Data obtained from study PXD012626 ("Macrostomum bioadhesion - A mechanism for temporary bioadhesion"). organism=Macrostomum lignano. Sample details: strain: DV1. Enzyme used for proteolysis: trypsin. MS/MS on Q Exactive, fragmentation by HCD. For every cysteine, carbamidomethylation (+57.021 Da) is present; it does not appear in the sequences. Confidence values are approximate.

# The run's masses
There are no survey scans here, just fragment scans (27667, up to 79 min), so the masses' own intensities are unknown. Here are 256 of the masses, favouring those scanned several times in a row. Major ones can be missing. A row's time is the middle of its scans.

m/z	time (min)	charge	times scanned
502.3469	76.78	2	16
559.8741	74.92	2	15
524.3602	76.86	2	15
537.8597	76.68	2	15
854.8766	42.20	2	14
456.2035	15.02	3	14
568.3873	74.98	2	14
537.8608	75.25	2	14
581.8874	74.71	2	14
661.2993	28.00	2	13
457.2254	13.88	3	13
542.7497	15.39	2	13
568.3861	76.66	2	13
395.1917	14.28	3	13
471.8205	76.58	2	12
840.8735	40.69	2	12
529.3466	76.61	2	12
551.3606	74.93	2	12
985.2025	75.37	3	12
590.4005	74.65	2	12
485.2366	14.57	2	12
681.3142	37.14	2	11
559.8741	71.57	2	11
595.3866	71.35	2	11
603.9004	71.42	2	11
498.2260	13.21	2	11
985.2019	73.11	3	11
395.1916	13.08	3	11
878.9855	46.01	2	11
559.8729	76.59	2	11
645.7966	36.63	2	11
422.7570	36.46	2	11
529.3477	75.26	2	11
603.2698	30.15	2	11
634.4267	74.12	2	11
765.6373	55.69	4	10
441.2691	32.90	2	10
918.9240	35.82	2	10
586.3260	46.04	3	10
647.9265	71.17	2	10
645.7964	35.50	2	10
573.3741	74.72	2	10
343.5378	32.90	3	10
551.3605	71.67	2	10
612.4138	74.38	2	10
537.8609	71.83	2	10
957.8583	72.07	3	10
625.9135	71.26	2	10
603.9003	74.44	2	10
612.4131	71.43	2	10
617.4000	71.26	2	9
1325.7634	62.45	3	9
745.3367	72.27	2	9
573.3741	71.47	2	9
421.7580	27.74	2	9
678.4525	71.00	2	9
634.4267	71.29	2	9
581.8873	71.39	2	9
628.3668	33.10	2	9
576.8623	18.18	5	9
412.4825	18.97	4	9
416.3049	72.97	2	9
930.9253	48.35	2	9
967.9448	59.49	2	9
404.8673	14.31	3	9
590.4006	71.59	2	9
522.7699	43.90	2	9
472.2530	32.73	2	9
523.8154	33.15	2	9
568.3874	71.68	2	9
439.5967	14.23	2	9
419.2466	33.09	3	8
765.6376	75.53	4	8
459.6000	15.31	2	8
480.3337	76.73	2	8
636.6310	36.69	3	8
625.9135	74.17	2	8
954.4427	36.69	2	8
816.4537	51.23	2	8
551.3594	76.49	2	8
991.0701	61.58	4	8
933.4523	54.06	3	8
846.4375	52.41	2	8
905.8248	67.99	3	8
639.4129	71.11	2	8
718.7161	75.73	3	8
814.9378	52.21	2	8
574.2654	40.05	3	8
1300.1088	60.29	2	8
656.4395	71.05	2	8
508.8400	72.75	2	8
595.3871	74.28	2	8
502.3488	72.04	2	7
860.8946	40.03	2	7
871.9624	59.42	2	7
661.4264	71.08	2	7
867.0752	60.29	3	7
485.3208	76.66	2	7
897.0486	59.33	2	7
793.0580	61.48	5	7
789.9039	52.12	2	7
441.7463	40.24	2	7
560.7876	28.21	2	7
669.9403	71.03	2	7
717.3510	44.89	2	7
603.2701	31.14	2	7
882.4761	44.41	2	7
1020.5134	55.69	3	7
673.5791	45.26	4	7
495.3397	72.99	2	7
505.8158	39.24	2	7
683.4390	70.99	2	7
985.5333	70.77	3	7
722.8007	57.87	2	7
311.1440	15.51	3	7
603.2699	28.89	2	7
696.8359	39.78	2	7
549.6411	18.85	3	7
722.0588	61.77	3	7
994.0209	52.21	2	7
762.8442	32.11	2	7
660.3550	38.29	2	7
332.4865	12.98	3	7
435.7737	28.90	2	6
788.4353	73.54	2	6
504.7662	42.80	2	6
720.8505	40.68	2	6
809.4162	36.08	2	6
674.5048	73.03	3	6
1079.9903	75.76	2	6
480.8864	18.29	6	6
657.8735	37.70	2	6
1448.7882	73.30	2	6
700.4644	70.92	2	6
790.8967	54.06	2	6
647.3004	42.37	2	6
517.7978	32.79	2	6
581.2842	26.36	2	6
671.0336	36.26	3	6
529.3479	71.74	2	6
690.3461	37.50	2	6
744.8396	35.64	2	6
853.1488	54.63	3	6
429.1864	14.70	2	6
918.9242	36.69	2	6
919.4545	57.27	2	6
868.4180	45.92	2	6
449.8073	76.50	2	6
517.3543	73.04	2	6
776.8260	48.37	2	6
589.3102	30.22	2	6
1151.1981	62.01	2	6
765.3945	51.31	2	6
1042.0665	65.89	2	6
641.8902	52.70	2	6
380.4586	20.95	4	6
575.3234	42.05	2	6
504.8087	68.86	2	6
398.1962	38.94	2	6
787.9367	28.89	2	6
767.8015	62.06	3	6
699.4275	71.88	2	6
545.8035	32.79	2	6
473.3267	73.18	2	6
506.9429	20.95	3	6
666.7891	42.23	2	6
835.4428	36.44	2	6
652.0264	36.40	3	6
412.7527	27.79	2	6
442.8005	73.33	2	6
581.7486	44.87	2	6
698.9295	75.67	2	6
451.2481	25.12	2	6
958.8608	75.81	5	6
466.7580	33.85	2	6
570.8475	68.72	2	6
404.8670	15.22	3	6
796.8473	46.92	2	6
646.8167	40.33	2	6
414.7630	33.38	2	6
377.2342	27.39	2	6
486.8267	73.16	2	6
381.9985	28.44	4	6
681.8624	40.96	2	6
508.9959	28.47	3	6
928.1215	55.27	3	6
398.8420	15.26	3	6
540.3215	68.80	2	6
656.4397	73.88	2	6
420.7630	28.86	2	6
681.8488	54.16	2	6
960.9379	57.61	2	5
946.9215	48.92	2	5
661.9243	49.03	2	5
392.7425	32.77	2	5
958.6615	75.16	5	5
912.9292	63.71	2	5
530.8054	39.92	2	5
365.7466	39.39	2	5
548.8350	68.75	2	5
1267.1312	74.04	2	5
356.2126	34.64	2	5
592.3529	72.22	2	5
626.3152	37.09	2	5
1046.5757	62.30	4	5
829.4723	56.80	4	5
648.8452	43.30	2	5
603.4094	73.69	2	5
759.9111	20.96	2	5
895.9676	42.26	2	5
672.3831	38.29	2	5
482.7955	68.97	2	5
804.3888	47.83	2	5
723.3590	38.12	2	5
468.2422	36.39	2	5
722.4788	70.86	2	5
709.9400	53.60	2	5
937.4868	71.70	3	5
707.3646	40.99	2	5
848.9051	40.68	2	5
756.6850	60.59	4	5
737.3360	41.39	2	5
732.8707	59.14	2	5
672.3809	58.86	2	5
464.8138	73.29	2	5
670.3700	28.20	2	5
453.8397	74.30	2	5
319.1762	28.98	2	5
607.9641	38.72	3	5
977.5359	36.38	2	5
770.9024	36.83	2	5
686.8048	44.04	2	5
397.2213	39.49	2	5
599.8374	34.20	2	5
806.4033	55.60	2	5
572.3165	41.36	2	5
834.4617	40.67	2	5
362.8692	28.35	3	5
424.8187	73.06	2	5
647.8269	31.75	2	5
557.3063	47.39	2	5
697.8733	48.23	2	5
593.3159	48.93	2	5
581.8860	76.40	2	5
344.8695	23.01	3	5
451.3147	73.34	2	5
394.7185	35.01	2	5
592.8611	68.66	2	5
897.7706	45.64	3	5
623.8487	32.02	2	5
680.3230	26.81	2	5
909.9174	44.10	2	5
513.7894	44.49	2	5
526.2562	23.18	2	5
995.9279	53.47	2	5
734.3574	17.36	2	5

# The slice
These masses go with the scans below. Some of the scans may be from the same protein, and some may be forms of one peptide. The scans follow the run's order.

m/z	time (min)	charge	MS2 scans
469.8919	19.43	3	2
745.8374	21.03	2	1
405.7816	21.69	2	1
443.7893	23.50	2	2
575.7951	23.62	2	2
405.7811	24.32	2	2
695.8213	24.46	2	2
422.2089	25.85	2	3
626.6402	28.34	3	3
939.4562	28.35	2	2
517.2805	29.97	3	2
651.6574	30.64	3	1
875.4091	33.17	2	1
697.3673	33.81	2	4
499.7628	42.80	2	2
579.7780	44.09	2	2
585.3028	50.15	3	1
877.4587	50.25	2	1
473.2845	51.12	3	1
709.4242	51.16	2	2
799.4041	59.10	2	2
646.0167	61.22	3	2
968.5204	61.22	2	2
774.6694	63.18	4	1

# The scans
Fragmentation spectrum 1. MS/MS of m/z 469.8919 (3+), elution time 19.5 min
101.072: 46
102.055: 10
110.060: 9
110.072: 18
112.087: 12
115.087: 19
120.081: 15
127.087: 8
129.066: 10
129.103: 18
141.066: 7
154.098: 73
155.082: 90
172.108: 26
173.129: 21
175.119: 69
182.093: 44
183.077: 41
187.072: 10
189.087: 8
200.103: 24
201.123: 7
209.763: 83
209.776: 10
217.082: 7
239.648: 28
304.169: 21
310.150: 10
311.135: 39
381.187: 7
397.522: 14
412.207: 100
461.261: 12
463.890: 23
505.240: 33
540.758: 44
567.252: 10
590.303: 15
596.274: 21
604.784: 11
Peptide: QAQAADSEEFRR, probability 99%
Peak annotations: 412.207 y6²⁺ | 175.119 y1 | 101.072 a1 | 182.093 b2-H2O | 540.758 y9²⁺ | 183.077 b2-NH3 | 311.135 b3-NH3 | 505.240 y8²⁺ | 239.648 y3²⁺ | 172.108 a2 | 200.103 b2 | 463.890 prec-H2O³⁺ | 304.169 y4²⁺ | 596.274 y10-NH3²⁺ | 120.081 Imm-F | 590.303 y4-NH3 | 112.087 Imm-R-NH3 | 461.261 y3-NH3 | 604.784 y10²⁺ | 310.150 b3-H2O | 102.055 Imm-E | 567.252 b6-H2O | 187.072 internal AD | 189.087 internal SE-CO | 217.082 internal SE | 381.187 b4-H2O

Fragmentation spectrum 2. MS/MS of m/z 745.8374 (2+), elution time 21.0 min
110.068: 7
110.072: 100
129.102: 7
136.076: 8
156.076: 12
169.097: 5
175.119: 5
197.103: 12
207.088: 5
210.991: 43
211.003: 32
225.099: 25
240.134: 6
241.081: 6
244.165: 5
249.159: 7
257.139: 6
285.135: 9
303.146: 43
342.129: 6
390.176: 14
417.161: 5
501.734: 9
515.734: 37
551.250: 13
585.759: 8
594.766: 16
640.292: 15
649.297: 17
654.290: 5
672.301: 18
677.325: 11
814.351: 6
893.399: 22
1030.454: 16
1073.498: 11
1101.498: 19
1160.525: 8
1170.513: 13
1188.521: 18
Peptide: YIREDSEHASHF, probability 75%
Peak annotations: 110.072 Imm-H | 303.146 y2 | 515.734 b8²⁺ | 225.099 internal SH | 893.399 b7 | 1101.498 b9 | 1188.521 b10 | 1030.454 b8 | 594.766 b10²⁺ | 390.176 y3 | 551.250 b9²⁺ | 1170.513 b10-H2O | 197.103 internal SH-CO | 1073.498 a9 | 677.325 b5 | 285.135 y2-H2O | 136.076 Imm-Y | 585.759 b10-H2O²⁺ | 1160.525 a10 | 249.159 a2 | 814.351 y7 | 654.290 b11-H2O²⁺ | 207.088 internal SH-H2O

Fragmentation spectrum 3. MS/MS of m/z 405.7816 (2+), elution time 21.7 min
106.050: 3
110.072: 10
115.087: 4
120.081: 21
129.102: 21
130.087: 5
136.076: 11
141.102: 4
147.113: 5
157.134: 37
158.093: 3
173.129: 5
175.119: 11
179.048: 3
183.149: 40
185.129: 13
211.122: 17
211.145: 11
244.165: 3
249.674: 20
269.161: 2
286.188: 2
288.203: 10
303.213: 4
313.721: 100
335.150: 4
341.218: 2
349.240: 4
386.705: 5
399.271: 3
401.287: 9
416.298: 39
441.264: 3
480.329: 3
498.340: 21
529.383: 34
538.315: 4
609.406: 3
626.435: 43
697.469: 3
Peptide: LAPIIRK, probability 95%
Peak annotations: 313.721 y5²⁺ | 626.435 y5 | 183.149 internal PI-CO | 416.298 y3 | 157.134 a2 | 529.383 y4 | 129.102 y1-H2O | 185.129 b2 | 211.145 internal PI | 130.087 y1-NH3 | 147.113 y1 | 349.240 y6²⁺ | 303.213 y2 | 609.406 y5-NH3 | 480.329 internal PIIR | 399.271 y3-NH3 | 697.469 y6 | 286.188 y2-NH3

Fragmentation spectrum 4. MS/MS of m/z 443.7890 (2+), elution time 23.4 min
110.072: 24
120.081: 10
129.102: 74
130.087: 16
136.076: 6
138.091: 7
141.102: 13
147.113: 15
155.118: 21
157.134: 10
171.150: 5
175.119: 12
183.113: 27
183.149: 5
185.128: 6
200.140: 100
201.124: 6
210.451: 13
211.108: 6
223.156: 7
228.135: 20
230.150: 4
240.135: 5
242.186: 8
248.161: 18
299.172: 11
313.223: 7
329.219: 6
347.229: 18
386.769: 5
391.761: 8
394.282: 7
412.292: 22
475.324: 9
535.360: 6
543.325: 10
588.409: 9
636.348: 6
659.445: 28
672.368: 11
Peptide: NLALKVTK, probability 99%
Peak annotations: 200.140 a2 | 129.102 y1-H2O | 659.445 y6 | 183.113 internal VT-H2O | 412.292 internal ALKV | 228.135 b2 | 347.229 y3 | 248.161 y2 | 130.087 y1-NH3 | 147.113 y1 | 299.172 b3 | 157.134 internal LA-CO | 588.409 y5 | 475.324 y4 | 242.186 internal LK | 313.223 internal ALK | 211.108 b2-NH3 | 185.128 internal LA | 201.124 internal VT | 329.219 y3-H2O | 386.769 y7²⁺ | 230.150 y2-H2O

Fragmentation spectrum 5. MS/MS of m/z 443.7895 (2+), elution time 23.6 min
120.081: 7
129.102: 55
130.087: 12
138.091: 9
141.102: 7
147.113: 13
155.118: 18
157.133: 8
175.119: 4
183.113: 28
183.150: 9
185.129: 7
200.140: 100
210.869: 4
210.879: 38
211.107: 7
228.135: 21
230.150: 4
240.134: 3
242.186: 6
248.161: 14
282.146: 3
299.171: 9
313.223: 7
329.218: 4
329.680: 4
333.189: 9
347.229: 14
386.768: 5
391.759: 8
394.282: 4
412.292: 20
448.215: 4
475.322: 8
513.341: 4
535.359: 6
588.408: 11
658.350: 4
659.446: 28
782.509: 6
The same precursor as scan 4 and at about the same time. Shared peaks include that scan's b3, y1, y2, y3, y4, y5, y6 and y7²⁺.
Peptide: NLALKVTK, probability 99%
Peak annotations: 200.140 a2 | 129.102 y1-H2O | 659.446 y6 | 228.135 b2 | 412.292 internal ALKV | 347.229 y3 | 248.161 y2 | 147.113 y1 | 130.087 y1-NH3 | 588.408 y5 | 299.171 b3 | 157.133 internal LA-CO | 475.322 y4 | 211.107 b2-NH3 | 313.223 internal ALK | 185.129 internal LA | 242.186 internal LK | 386.768 y7²⁺ | 230.150 y2-H2O | 329.218 y3-H2O | 282.146 b3-NH3

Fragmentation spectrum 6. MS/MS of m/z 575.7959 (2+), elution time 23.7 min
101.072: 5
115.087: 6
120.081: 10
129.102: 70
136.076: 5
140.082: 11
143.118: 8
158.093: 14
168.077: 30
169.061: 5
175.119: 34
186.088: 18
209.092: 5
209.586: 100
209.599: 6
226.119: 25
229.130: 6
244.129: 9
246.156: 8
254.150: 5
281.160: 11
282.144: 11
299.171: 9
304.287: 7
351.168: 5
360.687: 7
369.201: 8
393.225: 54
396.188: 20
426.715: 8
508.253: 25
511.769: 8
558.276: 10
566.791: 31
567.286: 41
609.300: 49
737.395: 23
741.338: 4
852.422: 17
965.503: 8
Peptide: QGLDKTDFAR, probability 99%
Peak annotations: 393.225 y3 | 609.300 y5 | 567.286 prec-NH3²⁺ | 175.119 y1 | 566.791 prec-H2O²⁺ | 168.077 b2-H2O | 508.253 y4 | 737.395 y6 | 396.188 b4-H2O | 186.088 b2 | 852.422 y7 | 158.093 a2 | 281.160 b3-H2O | 282.144 b3-NH3 | 120.081 Imm-F | 299.171 b3 | 244.129 internal DK | 965.503 y8 | 369.201 y6²⁺ | 511.769 y9²⁺ | 246.156 y2 | 426.715 y7²⁺ | 360.687 y6-NH3²⁺ | 229.130 y2-NH3 | 101.072 a1 | 169.061 b2-NH3 | 741.338 b7-NH3

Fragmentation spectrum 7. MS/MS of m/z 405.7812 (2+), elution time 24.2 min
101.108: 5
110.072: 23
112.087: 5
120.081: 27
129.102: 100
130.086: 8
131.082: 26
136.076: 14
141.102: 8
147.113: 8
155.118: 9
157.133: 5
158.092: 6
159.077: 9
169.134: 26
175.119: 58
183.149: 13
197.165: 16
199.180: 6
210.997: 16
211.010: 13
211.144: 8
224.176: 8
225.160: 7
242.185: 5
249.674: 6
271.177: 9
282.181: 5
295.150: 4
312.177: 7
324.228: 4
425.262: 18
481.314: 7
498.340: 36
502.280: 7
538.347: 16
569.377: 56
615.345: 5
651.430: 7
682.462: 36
Peptide: KLAPIIR, probability 99%
Peak annotations: 175.119 y1 | 569.377 y5 | 682.462 y6 | 498.340 y4 | 271.177 y2-NH3 | 224.176 b2-H2O | 225.160 b2-NH3 | 481.314 y4-NH3 | 249.674 y4²⁺ | 158.092 y1-NH3 | 112.087 Imm-R-NH3 | 101.108 a1 | 282.181 internal LAP | 242.185 b2 | 324.228 internal PII

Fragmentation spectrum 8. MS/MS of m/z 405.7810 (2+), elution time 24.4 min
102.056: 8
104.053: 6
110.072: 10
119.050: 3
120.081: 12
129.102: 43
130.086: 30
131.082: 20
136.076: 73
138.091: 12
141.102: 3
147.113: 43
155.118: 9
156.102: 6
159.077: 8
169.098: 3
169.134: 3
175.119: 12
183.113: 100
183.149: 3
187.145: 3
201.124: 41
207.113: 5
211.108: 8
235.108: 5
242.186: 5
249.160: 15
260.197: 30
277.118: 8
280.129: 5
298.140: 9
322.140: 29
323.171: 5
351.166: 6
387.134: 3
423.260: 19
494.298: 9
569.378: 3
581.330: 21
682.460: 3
Peptide: no reliable match

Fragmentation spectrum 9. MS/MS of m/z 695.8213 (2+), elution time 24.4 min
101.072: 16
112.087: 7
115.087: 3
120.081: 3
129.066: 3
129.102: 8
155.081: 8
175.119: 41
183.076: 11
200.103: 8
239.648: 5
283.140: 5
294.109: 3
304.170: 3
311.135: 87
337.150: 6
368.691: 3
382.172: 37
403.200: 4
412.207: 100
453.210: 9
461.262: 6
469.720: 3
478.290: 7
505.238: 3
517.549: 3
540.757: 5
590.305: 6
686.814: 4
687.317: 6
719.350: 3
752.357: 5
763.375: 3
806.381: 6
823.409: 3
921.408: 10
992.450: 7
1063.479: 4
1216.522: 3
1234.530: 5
Compared with scan 1, this peptide measures about 17.03 Da lighter. The peaks in common include that scan's y1, y6²⁺, y8²⁺ and y9²⁺. Shifted by that mass: scan 1's b2 to 183.076.
Peptide: (-17.03)-QAQAADSEEFRR, probability 99%
Peak annotations: 412.207 y6²⁺ | 311.135 b3 | 175.119 y1 | 382.172 b4 | 101.072 Imm-Q | 183.076 b2 | 921.408 y7-NH3 | 453.210 b5 | 200.103 internal AQ | 155.081 a2 | 112.087 Imm-R-NH3 | 478.290 y3 | 992.450 y8-NH3 | 590.305 y4-NH3 | 461.262 y3-NH3 | 687.317 prec-H2O²⁺ M+1 | 806.381 y6-NH3 | 540.757 y9²⁺ | 283.140 a3 | 686.814 prec-H2O²⁺ | 1063.479 y9-NH3 | 403.200 y6-H2O²⁺ | 505.238 y8²⁺ | 294.109 b3-NH3 | 469.720 y7²⁺ | 823.409 y6 | 120.081 Imm-F | 1216.522 b11 | 719.350 y5-NH3

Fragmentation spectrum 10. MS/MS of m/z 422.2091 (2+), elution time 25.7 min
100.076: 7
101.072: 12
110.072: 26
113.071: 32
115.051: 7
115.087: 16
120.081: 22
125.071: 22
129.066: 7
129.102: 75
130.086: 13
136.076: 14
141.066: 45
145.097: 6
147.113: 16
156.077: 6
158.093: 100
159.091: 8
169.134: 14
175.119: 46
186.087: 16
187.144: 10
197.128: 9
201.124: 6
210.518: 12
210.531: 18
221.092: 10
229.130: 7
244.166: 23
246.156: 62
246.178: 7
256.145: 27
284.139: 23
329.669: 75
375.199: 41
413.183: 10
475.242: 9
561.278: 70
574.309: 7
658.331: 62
Peptide: NAPWEAR, probability 99%
Peak annotations: 158.093 a2 | 329.669 y5²⁺ | 561.278 y4 | 246.156 y2 | 658.331 y5 | 175.119 y1 | 375.199 y3 | 256.145 internal PW-CO | 284.139 internal PW | 186.087 b2 | 413.183 internal PWE | 159.091 Imm-W | 229.130 y2-NH3

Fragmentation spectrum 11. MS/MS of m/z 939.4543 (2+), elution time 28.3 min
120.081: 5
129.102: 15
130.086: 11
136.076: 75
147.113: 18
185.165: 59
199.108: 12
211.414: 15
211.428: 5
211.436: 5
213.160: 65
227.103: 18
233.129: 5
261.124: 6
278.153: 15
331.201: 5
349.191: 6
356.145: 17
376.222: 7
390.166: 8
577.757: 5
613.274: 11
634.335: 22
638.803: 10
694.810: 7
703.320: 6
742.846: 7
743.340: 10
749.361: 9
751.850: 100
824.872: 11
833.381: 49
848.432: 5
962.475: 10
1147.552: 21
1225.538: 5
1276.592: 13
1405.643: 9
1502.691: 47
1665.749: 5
Peptide: LVYPEEGQNVDREAMK, probability 99%
Peak annotations: 751.850 y13²⁺ | 136.076 Imm-Y | 213.160 b2 | 185.165 a2 | 833.381 y14²⁺ | 1502.691 y13 | 634.335 y5 | 1147.552 y10 | 227.103 internal PE | 147.113 y1 | 356.145 internal PEE | 129.102 y1-H2O | 278.153 y2 | 1276.592 y11 | 199.108 internal PE-CO | 130.086 y1-NH3 | 824.872 y14-NH3²⁺ | 962.475 y8 | 638.803 y11²⁺ | 743.340 y13-NH3²⁺ | 1405.643 y12 | 749.361 y6 | 390.166 internal YPE | 742.846 y13-H2O²⁺ | 694.810 y12-NH3²⁺ | 376.222 b3 | 261.124 y2-NH3 | 349.191 y3 | 703.320 y12²⁺ | 1665.749 y14 | 848.432 y7

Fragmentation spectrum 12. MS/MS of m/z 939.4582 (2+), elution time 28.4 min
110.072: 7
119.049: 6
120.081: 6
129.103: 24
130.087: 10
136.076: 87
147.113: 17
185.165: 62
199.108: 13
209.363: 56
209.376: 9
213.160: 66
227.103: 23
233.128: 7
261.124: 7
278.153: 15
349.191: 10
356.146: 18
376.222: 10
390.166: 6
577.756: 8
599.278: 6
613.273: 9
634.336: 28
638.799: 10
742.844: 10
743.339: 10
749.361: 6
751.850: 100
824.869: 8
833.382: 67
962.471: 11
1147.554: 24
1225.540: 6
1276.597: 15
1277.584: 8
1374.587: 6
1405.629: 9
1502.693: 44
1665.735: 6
Same precursor as scan 11 and at about the same time. Shared peaks include scan 11's y8, y10, y11, y11²⁺, y12, y13, y13²⁺ and y14²⁺.
Peptide: LVYPEEGQNVDREAMK, probability 99%
Peak annotations: 751.850 y13²⁺ | 136.076 Imm-Y | 833.382 y14²⁺ | 213.160 b2 | 185.165 a2 | 1502.693 y13 | 634.336 y5 | 129.103 y1-H2O | 1147.554 y10 | 227.103 internal PE | 356.146 internal PEE | 147.113 y1 | 1276.597 y11 | 278.153 y2 | 199.108 internal PE-CO | 962.471 y8 | 349.191 y3 | 376.222 b3 | 743.339 y13-NH3²⁺ | 742.844 y13-H2O²⁺ | 130.087 y1-NH3 | 638.799 y11²⁺ | 1405.629 y12 | 824.869 y14-NH3²⁺ | 261.124 y2-NH3 | 390.166 internal YPE | 749.361 y6

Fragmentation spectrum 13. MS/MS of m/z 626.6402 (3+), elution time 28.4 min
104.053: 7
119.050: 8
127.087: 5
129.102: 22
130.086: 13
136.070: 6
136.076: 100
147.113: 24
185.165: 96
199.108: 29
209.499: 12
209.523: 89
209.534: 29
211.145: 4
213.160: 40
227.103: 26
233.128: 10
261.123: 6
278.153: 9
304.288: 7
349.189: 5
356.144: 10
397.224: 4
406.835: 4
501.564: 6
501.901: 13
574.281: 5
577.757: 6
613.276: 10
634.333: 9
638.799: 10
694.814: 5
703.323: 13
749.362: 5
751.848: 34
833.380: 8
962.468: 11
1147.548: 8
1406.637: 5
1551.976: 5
The same neutral mass as scan 12, at another charge and at about the same time. Recurring here: that scan's y3, y5, y6, y8, y10, y11²⁺, y13²⁺ and y14²⁺.
Peptide: LVYPEEGQNVDREAMK, probability 99%
Peak annotations: 136.076 Imm-Y | 185.165 a2 | 213.160 b2 | 751.848 y13²⁺ | 199.108 internal PE-CO | 227.103 internal PE | 147.113 y1 | 129.102 y1-H2O | 130.086 y1-NH3 | 703.323 y12²⁺ | 962.468 y8 | 638.799 y11²⁺ | 356.144 internal PEE | 278.153 y2 | 634.333 y5 | 833.380 y14²⁺ | 1147.548 y10 | 104.053 Imm-M | 261.123 y2-NH3 | 501.564 y13³⁺ | 349.189 y3 | 749.362 y6 | 574.281 y10²⁺ | 694.814 y12-NH3²⁺

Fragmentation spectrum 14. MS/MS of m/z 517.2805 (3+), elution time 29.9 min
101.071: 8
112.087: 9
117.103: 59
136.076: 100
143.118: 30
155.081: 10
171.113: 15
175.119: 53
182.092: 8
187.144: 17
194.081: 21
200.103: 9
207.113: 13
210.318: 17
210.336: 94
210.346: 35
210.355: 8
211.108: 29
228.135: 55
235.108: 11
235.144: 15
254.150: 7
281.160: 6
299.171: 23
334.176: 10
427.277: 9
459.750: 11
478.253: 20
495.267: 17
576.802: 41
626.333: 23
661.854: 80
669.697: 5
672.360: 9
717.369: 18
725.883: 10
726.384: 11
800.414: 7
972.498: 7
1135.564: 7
Peptide: VQAVYATQNMLRR, probability 99%
Peak annotations: 136.076 Imm-Y | 661.854 y11²⁺ | 228.135 b2 | 175.119 y1 | 576.802 y9²⁺ | 143.118 internal AV-CO | 211.108 b2-NH3 | 626.333 y10²⁺ | 299.171 b3 | 717.369 y12-NH3²⁺ | 495.267 y8²⁺ | 171.113 internal AV | 207.113 internal YA-CO | 459.750 y7²⁺ | 726.384 y12²⁺ M+1 | 235.108 internal YA | 334.176 internal AVY | 725.883 y12²⁺ | 427.277 y3-NH3 | 200.103 internal QA | 672.360 y5-NH3 | 112.087 Imm-R-NH3 | 101.071 Imm-Q | 800.414 y6-NH3 | 972.498 y8-NH3 | 1135.564 y9-NH3 | 281.160 b3-H2O

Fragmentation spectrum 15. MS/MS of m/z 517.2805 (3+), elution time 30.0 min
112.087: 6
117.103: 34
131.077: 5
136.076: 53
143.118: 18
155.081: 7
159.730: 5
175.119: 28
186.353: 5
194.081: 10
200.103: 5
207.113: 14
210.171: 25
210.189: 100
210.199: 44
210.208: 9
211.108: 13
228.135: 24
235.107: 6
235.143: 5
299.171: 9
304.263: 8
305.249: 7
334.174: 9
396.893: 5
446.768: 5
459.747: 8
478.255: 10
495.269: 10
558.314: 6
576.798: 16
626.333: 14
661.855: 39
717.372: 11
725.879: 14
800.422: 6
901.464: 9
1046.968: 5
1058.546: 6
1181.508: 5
Same precursor as scan 14 and at about the same time. Recurring here: that scan's b3, y1, y7²⁺, y8²⁺, y9²⁺, y10²⁺, y11²⁺ and y12²⁺.
Peptide: VQAVYATQNMLRR, probability 99%
Peak annotations: 136.076 Imm-Y | 661.855 y11²⁺ | 175.119 y1 | 228.135 b2 | 576.798 y9²⁺ | 207.113 internal YA-CO | 626.333 y10²⁺ | 725.879 y12²⁺ | 211.108 b2-NH3 | 717.372 y12-NH3²⁺ | 495.269 y8²⁺ | 299.171 b3 | 334.174 internal AVY | 901.464 y7-NH3 | 459.747 y7²⁺ | 800.422 y6-NH3 | 558.314 y4-NH3 | 112.087 Imm-R-NH3 | 235.107 internal YA | 200.103 internal QA

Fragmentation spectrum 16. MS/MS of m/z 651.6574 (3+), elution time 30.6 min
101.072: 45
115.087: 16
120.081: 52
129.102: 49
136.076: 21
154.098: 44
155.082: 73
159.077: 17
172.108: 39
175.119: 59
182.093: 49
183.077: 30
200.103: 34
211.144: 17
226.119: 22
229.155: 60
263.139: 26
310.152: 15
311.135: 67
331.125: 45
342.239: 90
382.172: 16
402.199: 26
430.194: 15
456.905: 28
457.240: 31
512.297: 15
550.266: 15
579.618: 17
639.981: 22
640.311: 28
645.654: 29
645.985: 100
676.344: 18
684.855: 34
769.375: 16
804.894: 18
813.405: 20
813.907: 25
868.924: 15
Compared with scan 1, this peptide measures about 545.30 Da heavier. Recurring here: scan 1's b2 and y1. Shifted by that mass, divided by the ion's charge: scan 1's y3²⁺ to 512.297 (y7²⁺ here), y6²⁺ to 684.855 (y10²⁺ here), y9²⁺ to 813.405 (y13²⁺ here).
Peptide: QAQAADSEEFRREFIR, probability 90%
Peak annotations: 645.985 prec-NH3³⁺ | 311.135 b3-NH3 | 175.119 y1 | 120.081 Imm-F | 182.093 b2-H2O | 101.072 a1 | 172.108 a2 | 200.103 b2 | 684.855 y10²⁺ | 183.077 b2-NH3 | 645.654 prec-H2O³⁺ | 813.907 y13²⁺ M+1 | 813.405 y13²⁺ | 676.344 y10-NH3²⁺ | 804.894 y13-NH3²⁺ | 769.375 y12-NH3²⁺ | 382.172 b4-NH3 | 868.924 y14-NH3²⁺ | 310.152 b3-H2O | 512.297 y7²⁺

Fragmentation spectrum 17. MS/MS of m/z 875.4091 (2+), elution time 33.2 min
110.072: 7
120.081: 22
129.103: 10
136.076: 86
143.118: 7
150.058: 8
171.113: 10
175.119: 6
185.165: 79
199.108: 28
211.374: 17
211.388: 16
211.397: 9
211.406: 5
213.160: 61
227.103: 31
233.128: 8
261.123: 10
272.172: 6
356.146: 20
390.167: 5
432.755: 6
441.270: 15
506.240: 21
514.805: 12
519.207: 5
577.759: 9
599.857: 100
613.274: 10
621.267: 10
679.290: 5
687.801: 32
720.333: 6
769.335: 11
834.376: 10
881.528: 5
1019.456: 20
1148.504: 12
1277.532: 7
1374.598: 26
Compared with scan 11, this peptide measures about 128.09 Da lighter. Shared peaks include that scan's b2. Moved by the same mass: scan 11's y2 to 150.058 (y1 here), y5 to 506.240 (y4 here), y6 to 621.267 (y5 here), y7 to 720.333 (y6 here), y8 to 834.376 (y7 here).
Peptide: LVYPEEGQNVDREAM, probability 99%
Peak annotations: 136.076 Imm-Y | 185.165 a2 | 213.160 b2 | 687.801 y12²⁺ | 227.103 internal PE | 199.108 internal PE-CO | 1374.598 y12 | 506.240 y4 | 1019.456 y9 | 356.146 internal PEE | 1148.504 y10 | 769.335 y13²⁺ | 834.376 y7 | 621.267 y5 | 261.123 internal YP | 233.128 internal YP-CO | 150.058 y1 | 1277.532 y11 | 720.333 y6 | 679.290 y12-NH3²⁺ | 519.207 internal YPEE | 390.167 internal YPE

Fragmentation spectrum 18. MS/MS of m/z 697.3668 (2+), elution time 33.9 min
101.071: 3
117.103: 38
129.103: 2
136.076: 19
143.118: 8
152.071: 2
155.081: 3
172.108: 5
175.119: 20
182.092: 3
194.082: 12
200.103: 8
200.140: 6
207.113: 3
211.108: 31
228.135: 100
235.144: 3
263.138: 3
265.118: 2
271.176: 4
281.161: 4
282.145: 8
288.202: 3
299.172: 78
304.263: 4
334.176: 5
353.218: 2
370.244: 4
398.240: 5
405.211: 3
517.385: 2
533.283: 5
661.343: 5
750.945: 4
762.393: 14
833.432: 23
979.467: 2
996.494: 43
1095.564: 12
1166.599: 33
Relative to scan 14, the neutral mass is about 156.10 Da lighter. The peaks in common include scan 14's b2, b3 and y1.
Peptide: VQAVYATQNMLR, probability 99%
Peak annotations: 228.135 b2 | 299.172 b3 | 996.494 y8 | 1166.599 y10 | 211.108 b2-NH3 | 833.432 y7 | 175.119 y1 | 136.076 Imm-Y | 762.393 y6 | 1095.564 y9 | 200.103 internal QA | 282.145 b3-NH3 | 200.140 a2 | 533.283 y4 | 661.343 y5 | 172.108 internal QA-CO | 334.176 internal AVY | 398.240 b4 | 370.244 a4 | 281.161 b3-H2O | 271.176 a3 | 101.071 Imm-Q | 235.144 internal VY-CO | 263.138 internal VY | 405.211 internal AVYA | 288.202 y2 | 979.467 y8-NH3

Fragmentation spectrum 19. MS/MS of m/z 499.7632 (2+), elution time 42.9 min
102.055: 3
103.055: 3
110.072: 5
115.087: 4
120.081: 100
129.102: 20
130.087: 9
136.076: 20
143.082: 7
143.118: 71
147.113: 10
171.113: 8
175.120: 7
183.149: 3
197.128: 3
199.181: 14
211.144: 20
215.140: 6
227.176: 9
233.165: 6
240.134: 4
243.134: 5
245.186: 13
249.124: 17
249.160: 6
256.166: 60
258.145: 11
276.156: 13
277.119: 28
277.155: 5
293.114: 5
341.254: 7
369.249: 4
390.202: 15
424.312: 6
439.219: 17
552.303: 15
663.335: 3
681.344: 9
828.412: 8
Peptide: GLFELYEK, probability 99%
Peak annotations: 120.081 Imm-F | 143.118 a2 | 277.119 internal FE | 136.076 Imm-Y | 129.102 y1-H2O | 439.219 y3 | 249.124 internal FE-CO | 390.202 internal LFE | 552.303 y4 | 276.156 y2 | 258.145 y2-H2O | 147.113 y1 | 130.087 y1-NH3 | 681.344 y5 | 828.412 y6 | 171.113 b2 | 249.160 internal LY-CO | 215.140 internal EL-CO | 293.114 internal YE | 277.155 internal LY | 243.134 internal EL | 102.055 Imm-E | 663.335 y5-H2O

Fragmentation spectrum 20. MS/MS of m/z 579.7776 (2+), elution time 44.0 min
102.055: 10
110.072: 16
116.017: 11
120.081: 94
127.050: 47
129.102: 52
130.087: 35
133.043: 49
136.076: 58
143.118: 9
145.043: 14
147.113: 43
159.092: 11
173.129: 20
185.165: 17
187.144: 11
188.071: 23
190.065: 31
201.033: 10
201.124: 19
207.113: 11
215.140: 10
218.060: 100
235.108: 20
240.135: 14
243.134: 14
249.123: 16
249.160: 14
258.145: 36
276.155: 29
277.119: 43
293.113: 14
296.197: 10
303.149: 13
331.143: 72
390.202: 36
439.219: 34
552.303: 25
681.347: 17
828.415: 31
Against scan 19, the neutral mass is about 160.03 Da heavier. Recurring here: that scan's y1, y2, y3, y4, y5 and y6. Moved by the same mass: that scan's b2 to 331.143 (b3 here).
Peptide: CGLFELYEK, probability 99%
Peak annotations: 218.060 b2 | 120.081 Imm-F | 331.143 b3 | 136.076 Imm-Y | 129.102 y1-H2O | 133.043 a1 | 277.119 internal FE | 147.113 y1 | 390.202 internal LFE | 258.145 y2-H2O | 130.087 y1-NH3 | 439.219 y3 | 190.065 a2 | 828.415 y6 | 276.155 y2 | 552.303 y4 | 681.347 y5 | 249.123 internal FE-CO | 293.113 internal YE | 243.134 internal EL | 303.149 a3 | 215.140 internal EL-CO | 102.055 Imm-E

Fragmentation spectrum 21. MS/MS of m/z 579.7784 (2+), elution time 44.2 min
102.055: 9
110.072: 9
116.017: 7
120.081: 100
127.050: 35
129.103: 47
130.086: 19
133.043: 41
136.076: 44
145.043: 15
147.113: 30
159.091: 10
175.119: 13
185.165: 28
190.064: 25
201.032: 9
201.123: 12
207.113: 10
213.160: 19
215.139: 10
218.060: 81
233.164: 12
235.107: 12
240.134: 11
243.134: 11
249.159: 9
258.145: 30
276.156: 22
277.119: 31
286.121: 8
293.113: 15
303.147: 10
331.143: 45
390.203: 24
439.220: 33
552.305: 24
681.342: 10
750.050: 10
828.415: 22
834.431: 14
Same precursor as scan 20 and at about the same time. Shared peaks include scan 20's b2, b3, y1, y2, y3, y4, y5 and y6.
Peptide: CGLFELYEK, probability 99%
Peak annotations: 120.081 Imm-F | 218.060 b2 | 129.103 y1-H2O | 331.143 b3 | 136.076 Imm-Y | 133.043 a1 | 439.220 y3 | 277.119 internal FE | 258.145 y2-H2O | 147.113 y1 | 190.064 a2 | 552.305 y4 | 390.203 internal LFE | 276.156 y2 | 828.415 y6 | 130.086 y1-NH3 | 293.113 internal YE | 243.134 internal EL | 681.342 y5 | 303.147 a3 | 215.139 internal EL-CO | 102.055 Imm-E

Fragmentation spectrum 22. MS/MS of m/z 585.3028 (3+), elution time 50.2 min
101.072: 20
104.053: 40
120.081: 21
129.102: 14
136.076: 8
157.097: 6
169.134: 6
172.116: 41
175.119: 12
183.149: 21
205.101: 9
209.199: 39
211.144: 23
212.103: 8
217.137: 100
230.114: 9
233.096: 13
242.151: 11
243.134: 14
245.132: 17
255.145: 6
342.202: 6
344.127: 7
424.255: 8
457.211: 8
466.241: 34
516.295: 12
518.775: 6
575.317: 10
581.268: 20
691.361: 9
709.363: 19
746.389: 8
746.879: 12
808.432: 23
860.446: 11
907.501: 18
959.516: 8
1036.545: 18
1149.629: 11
Peptide: MLQTMLEVVKDSGFR, probability 99%
Peak annotations: 217.137 a2 | 104.053 Imm-M | 466.241 y4 | 808.432 y7 | 120.081 Imm-F | 581.268 y5 | 101.072 Imm-Q | 709.363 y6 | 907.501 y8 | 1036.545 y9 | 245.132 b2 | 243.134 internal LE | 233.096 internal TM | 746.879 y13-NH3²⁺ | 175.119 y1 | 1149.629 y10 | 242.151 internal LQ | 575.317 y10²⁺ | 205.101 internal TM-CO | 230.114 internal QT | 691.361 y12²⁺ | 746.389 y13-H2O²⁺ | 212.103 internal QT-H2O | 457.211 b4-NH3 | 518.775 y9²⁺ | 342.202 internal LEV

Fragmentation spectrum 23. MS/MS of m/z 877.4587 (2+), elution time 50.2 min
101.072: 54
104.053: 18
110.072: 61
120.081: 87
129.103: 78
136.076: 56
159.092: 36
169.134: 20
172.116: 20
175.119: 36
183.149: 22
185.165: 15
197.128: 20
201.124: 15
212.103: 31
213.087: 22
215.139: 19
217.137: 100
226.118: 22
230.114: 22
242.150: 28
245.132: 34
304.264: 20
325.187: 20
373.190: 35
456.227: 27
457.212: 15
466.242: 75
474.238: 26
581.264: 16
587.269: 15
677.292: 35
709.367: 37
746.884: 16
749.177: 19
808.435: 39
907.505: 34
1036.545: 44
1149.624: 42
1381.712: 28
Same neutral mass as scan 22, in a different charge state and at about the same time. Shared peaks include that scan's y1, y4, y5, y6, y7, y8, y9 and y10.
Peptide: MLQTMLEVVKDSGFR, probability 90%
Peak annotations: 217.137 a2 | 120.081 Imm-F | 466.242 y4 | 101.072 Imm-Q | 1036.545 y9 | 1149.624 y10 | 808.435 y7 | 709.367 y6 | 175.119 y1 | 373.190 b3 | 907.505 y8 | 245.132 b2 | 212.103 internal QT-H2O | 242.150 internal LQ | 1381.712 y12 | 456.227 b4-H2O | 474.238 b4 | 230.114 internal QT | 104.053 Imm-M | 746.884 y13-NH3²⁺ | 581.264 y5 | 587.269 b5-H2O | 457.212 b4-NH3

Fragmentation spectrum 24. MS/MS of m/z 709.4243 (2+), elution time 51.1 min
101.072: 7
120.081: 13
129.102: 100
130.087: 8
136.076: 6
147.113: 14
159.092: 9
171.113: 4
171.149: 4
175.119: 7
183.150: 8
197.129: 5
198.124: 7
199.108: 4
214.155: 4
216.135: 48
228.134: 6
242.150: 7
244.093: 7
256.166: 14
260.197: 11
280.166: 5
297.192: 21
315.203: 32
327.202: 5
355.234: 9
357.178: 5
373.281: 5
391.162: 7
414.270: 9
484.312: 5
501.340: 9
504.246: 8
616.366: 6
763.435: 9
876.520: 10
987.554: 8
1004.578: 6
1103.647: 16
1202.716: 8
Peptide: SKVVQLFDQLLK, probability 99%
Peak annotations: 129.102 y1-H2O | 216.135 b2 | 315.203 b3 | 297.192 b3-H2O | 1103.647 y9 | 147.113 y1 | 120.081 Imm-F | 260.197 y2 | 876.520 y7 | 501.340 y4 | 763.435 y6 | 414.270 b4 | 355.234 internal QLL | 987.554 y8-NH3 | 504.246 internal QLFD | 130.087 y1-NH3 | 1202.716 y10 | 391.162 internal FDQ | 101.072 Imm-Q | 198.124 b2-H2O | 244.093 internal DQ | 242.150 internal QL | 1004.578 y8 | 228.134 internal VQ | 616.366 y5 | 327.202 internal VVQ | 357.178 internal DQL | 484.312 y4-NH3 | 373.281 y3 | 199.108 b2-NH3 | 214.155 internal QL-CO

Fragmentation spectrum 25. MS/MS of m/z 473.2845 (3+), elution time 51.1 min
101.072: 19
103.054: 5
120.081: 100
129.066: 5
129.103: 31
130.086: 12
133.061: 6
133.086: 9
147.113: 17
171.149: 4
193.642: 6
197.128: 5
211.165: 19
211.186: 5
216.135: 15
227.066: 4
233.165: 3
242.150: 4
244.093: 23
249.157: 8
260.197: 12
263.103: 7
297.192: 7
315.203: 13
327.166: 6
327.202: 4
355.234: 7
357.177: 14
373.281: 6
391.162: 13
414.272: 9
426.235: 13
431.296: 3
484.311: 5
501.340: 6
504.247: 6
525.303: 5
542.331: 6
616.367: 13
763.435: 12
Same neutral mass as scan 24, at another charge and at about the same time. Shared peaks include scan 24's b3, b4, y1, y2, y3, y4, y5 and y6.
Peptide: SKVVQLFDQLLK, probability 99%
Peak annotations: 120.081 Imm-F | 129.103 y1-H2O | 244.093 internal DQ | 101.072 Imm-Q | 147.113 y1 | 216.135 b2 | 357.177 internal DQL | 391.162 internal FDQ | 616.367 y5 | 315.203 b3 | 763.435 y6 | 260.197 y2 | 130.086 y1-NH3 | 414.272 b4 | 297.192 b3-H2O | 355.234 internal QLL | 263.103 internal FD | 542.331 b5 | 373.281 y3 | 504.247 internal QLFD | 501.340 y4 | 525.303 b5-NH3 | 484.311 y4-NH3 | 327.202 internal VVQ | 242.150 internal QL

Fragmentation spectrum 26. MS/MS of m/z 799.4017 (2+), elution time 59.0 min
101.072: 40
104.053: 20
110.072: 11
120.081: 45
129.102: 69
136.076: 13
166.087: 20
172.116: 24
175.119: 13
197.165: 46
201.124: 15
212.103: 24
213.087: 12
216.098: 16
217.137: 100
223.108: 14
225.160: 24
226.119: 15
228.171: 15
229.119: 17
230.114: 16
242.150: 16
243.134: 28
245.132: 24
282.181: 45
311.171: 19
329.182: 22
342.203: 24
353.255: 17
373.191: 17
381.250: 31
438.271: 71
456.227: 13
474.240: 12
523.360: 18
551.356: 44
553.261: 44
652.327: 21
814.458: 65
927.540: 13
Against scan 22, this peptide measures about 156.10 Da lighter. Recurring here: scan 22's b2. Shifted by that mass: that scan's y6 to 553.261 (y5 here), y7 to 652.327 (y6 here).
Peptide: MLQTMLEVVKDSGF, probability 99%
Peak annotations: 217.137 a2 | 120.081 Imm-F | 553.261 y5 | 101.072 Imm-Q | 245.132 b2 | 342.203 internal LEV | 652.327 y6 | 104.053 Imm-M | 166.087 y1 | 373.191 b3 | 223.108 y2 | 456.227 b4-H2O | 474.240 b4

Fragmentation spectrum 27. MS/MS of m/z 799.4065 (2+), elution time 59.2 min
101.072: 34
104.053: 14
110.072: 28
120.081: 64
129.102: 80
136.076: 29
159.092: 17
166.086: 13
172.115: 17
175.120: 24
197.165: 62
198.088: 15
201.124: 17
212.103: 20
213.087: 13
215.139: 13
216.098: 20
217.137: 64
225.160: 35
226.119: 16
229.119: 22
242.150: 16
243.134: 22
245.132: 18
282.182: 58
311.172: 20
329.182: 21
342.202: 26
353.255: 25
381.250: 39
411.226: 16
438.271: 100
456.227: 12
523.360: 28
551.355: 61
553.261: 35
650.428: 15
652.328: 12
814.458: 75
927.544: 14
Same precursor as scan 26 and at about the same time. Recurring here: that scan's b2, y1, y5 and y6.
Peptide: MLQTMLEVVKDSGF, probability 70%
Peak annotations: 217.137 a2 | 120.081 Imm-F | 553.261 y5 | 101.072 Imm-Q | 245.132 b2 | 104.053 Imm-M | 166.086 y1 | 652.328 y6 | 456.227 b4-H2O

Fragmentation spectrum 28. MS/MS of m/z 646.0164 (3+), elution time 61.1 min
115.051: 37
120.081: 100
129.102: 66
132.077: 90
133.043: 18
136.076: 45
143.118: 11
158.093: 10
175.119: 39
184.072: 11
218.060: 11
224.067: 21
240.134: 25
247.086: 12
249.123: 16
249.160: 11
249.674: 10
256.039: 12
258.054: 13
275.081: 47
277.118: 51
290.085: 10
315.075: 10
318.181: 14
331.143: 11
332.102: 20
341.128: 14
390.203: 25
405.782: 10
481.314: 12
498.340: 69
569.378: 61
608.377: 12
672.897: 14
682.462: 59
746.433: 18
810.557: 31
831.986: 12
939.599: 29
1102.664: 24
Relative to scan 7, this peptide measures about 1125.48 Da heavier. Recurring here: that scan's y1, y4, y4²⁺, y5 and y6.
Peptide: NCGLFELYEKLAPIIR, probability 99%
Peak annotations: 120.081 Imm-F | 498.340 y4 | 569.378 y5 | 682.462 y6 | 277.118 internal FE | 275.081 b2 | 136.076 Imm-Y | 175.119 y1 | 810.557 y7 | 939.599 y8 | 390.203 internal LFE | 1102.664 y9 | 332.102 b3 | 133.043 Imm-C(cam) | 746.433 y12²⁺ | 249.123 internal FE-CO | 318.181 internal GLF | 672.897 y11²⁺ | 258.054 b2-NH3 | 608.377 y10²⁺ | 481.314 y4-NH3 | 247.086 a2 | 218.060 internal CG | 331.143 internal CGL | 249.674 y4²⁺ | 315.075 b3-NH3 | 405.782 y7²⁺ | 158.093 y1-NH3

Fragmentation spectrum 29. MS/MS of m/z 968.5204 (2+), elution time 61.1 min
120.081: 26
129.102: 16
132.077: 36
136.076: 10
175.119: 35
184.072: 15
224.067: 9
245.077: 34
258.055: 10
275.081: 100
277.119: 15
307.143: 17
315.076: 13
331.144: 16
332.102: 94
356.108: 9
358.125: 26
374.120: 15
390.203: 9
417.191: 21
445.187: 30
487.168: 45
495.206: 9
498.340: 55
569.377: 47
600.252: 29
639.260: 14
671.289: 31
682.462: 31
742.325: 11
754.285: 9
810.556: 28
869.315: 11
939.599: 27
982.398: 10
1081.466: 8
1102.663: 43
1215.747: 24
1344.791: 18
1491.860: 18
Same neutral mass as scan 28, in a different charge state and at about the same time. Shared peaks include scan 28's b3, y1, y4, y5, y6, y7, y8 and y9.
Peptide: NCGLFELYEKLAPIIR, probability 99%
Peak annotations: 275.081 b2 | 332.102 b3 | 498.340 y4 | 569.377 y5 | 1102.663 y9 | 175.119 y1 | 682.462 y6 | 445.187 b4 | 810.556 y7 | 939.599 y8 | 120.081 Imm-F | 1215.747 y10 | 417.191 a4 | 1344.791 y11 | 1491.860 y12 | 331.144 internal CGL | 277.119 internal FE | 315.076 b3-NH3 | 258.055 b2-NH3 | 136.076 Imm-Y | 390.203 internal LFE

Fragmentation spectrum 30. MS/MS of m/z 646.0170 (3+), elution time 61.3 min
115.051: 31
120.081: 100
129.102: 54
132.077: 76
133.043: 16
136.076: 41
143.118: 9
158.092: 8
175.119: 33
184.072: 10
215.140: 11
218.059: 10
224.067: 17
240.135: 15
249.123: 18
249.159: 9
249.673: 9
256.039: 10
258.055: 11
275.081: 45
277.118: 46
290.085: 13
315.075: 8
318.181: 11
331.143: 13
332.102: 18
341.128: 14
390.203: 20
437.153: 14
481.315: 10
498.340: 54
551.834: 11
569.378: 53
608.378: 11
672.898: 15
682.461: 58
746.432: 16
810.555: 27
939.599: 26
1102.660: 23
Same precursor as scan 28 and at about the same time. Shared peaks include scan 28's y5, y6, y7, y8, y9, y10²⁺, y11²⁺ and y12²⁺.
Peptide: NCGLFELYEKLAPIIR, probability 99%
Peak annotations: 120.081 Imm-F | 682.461 y6 | 498.340 y4 | 569.378 y5 | 277.118 internal FE | 275.081 b2 | 136.076 Imm-Y | 175.119 y1 | 810.555 y7 | 939.599 y8 | 1102.660 y9 | 390.203 internal LFE | 332.102 b3 | 249.123 internal FE-CO | 133.043 Imm-C(cam) | 746.432 y12²⁺ | 672.898 y11²⁺ | 331.143 internal CGL | 551.834 y9²⁺ | 258.055 b2-NH3 | 608.378 y10²⁺ | 318.181 internal GLF | 481.315 y4-NH3 | 218.059 internal CG | 249.673 y4²⁺ | 158.092 y1-NH3 | 315.075 b3-NH3

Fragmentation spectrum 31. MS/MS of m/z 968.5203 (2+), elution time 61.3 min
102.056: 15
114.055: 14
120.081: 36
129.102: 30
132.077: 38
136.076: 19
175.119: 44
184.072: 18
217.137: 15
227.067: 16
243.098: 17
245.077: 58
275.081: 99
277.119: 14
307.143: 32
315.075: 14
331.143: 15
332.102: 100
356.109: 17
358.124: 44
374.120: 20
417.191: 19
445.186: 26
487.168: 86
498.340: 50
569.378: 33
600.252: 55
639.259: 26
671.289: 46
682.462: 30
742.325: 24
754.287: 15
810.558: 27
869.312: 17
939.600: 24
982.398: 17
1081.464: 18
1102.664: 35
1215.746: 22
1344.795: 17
The same precursor as scan 29 and at about the same time. Shared peaks include that scan's y4, y5, y6, y7, y8, y9, y10 and y11.
Peptide: NCGLFELYEKLAPIIR, probability 99%
Peak annotations: 332.102 b3 | 275.081 b2 | 498.340 y4 | 175.119 y1 | 120.081 Imm-F | 1102.664 y9 | 569.378 y5 | 682.462 y6 | 810.558 y7 | 445.186 b4 | 939.600 y8 | 1215.746 y10 | 417.191 a4 | 136.076 Imm-Y | 1344.795 y11 | 331.143 internal CGL | 102.056 Imm-E | 315.075 b3-NH3 | 277.119 internal FE

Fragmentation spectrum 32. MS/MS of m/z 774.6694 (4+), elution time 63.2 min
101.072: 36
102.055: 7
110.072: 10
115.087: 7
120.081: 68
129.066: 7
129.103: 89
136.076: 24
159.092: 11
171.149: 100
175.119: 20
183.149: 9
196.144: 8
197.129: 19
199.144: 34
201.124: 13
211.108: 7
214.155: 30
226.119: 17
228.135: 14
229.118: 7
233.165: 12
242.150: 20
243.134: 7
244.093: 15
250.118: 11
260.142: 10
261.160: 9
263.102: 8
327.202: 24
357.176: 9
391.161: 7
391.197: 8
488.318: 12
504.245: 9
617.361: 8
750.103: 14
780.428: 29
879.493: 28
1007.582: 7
Peptide: VVQLFDQLLKIDSNEVDMKVYESILR as its M+1 isotope, probability 90%
Peak annotations: 171.149 a2 | 120.081 Imm-F | 101.072 Imm-Q | 199.144 b2 | 214.155 internal QL-CO | 780.428 y6 | 879.493 y7 | 327.202 b3 | 136.076 Imm-Y | 175.119 y1 | 242.150 internal QL | 244.093 internal DQ | 228.135 internal VQ | 201.124 internal SI | 233.165 internal LF-CO | 488.318 y4 | 260.142 internal MK | 504.245 internal QLFD | 357.176 internal DQL | 261.160 internal LF | 617.361 y5 | 263.102 internal FD | 1007.582 y8 | 102.055 Imm-E | 229.118 internal ID | 391.161 internal FDQ

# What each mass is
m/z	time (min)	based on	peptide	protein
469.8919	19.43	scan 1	QAQAADSEEFRR	VWFD domain-containing protein (A0A1I8JE62)
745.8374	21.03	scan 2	YIREDSEHASHF (uncertain)	VWFD domain-containing protein (A0A1I8JE62), if the peptide is right
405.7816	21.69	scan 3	LAPIIRK	VWFD domain-containing protein (A0A1I8JE62)
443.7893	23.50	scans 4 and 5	NLALKVTK	VWFD domain-containing protein (A0A1I8JE62)
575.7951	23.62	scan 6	QGLDKTDFAR	VWFD domain-containing protein (A0A1I8JE62)
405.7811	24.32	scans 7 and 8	KLAPIIR	VWFD domain-containing protein (A0A1I8JE62)
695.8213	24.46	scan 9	(-17.03)-QAQAADSEEFRR	VWFD domain-containing protein (A0A1I8JE62)
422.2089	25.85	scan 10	NAPWEAR	VWFD domain-containing protein (A0A1I8JE62)
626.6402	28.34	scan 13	LVYPEEGQNVDREAMK	VWFD domain-containing protein (A0A1I8JE62)
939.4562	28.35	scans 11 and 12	LVYPEEGQNVDREAMK	VWFD domain-containing protein (A0A1I8JE62)
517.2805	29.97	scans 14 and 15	VQAVYATQNMLRR	VWFD domain-containing protein (A0A1I8JE62)
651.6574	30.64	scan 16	QAQAADSEEFRREFIR	VWFD domain-containing protein (A0A1I8JE62)
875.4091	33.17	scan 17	LVYPEEGQNVDREAM	VWFD domain-containing protein (A0A1I8JE62)
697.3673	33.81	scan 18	VQAVYATQNMLR	VWFD domain-containing protein (A0A1I8JE62)
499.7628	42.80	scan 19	GLFELYEK	VWFD domain-containing protein (A0A1I8JE62)
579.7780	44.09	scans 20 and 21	CGLFELYEK	VWFD domain-containing protein (A0A1I8JE62)
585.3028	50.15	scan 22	MLQTMLEVVKDSGFR	VWFD domain-containing protein (A0A1I8JE62)
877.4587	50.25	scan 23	MLQTMLEVVKDSGFR	VWFD domain-containing protein (A0A1I8JE62)
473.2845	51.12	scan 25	SKVVQLFDQLLK	VWFD domain-containing protein (A0A1I8JE62)
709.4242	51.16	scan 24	SKVVQLFDQLLK	VWFD domain-containing protein (A0A1I8JE62)
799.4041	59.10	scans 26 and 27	MLQTMLEVVKDSGF	VWFD domain-containing protein (A0A1I8JE62)
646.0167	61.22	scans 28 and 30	NCGLFELYEKLAPIIR	VWFD domain-containing protein (A0A1I8JE62)
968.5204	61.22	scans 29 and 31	NCGLFELYEKLAPIIR	VWFD domain-containing protein (A0A1I8JE62)
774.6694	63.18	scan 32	VVQLFDQLLKIDSNEVDMKVYESILR as its M+1 isotope	VWFD domain-containing protein (A0A1I8JE62)

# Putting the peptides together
- Scans 1, 3, 4, 5, 6, 7, 9, 10, 11, 12, 13, 14, 15, 16, 17, 18, 19, 20, 21, 22, 23, 24, 25, 26, 28, 29, 30, 31 and 32: 18 peptides of VWFD domain-containing protein (A0A1I8JE62). These scans cover residues 334-377, 469-483, 535-557, 561-595 and 605-617 of its 2081 residues. Scans 2 and 27 may belong here too.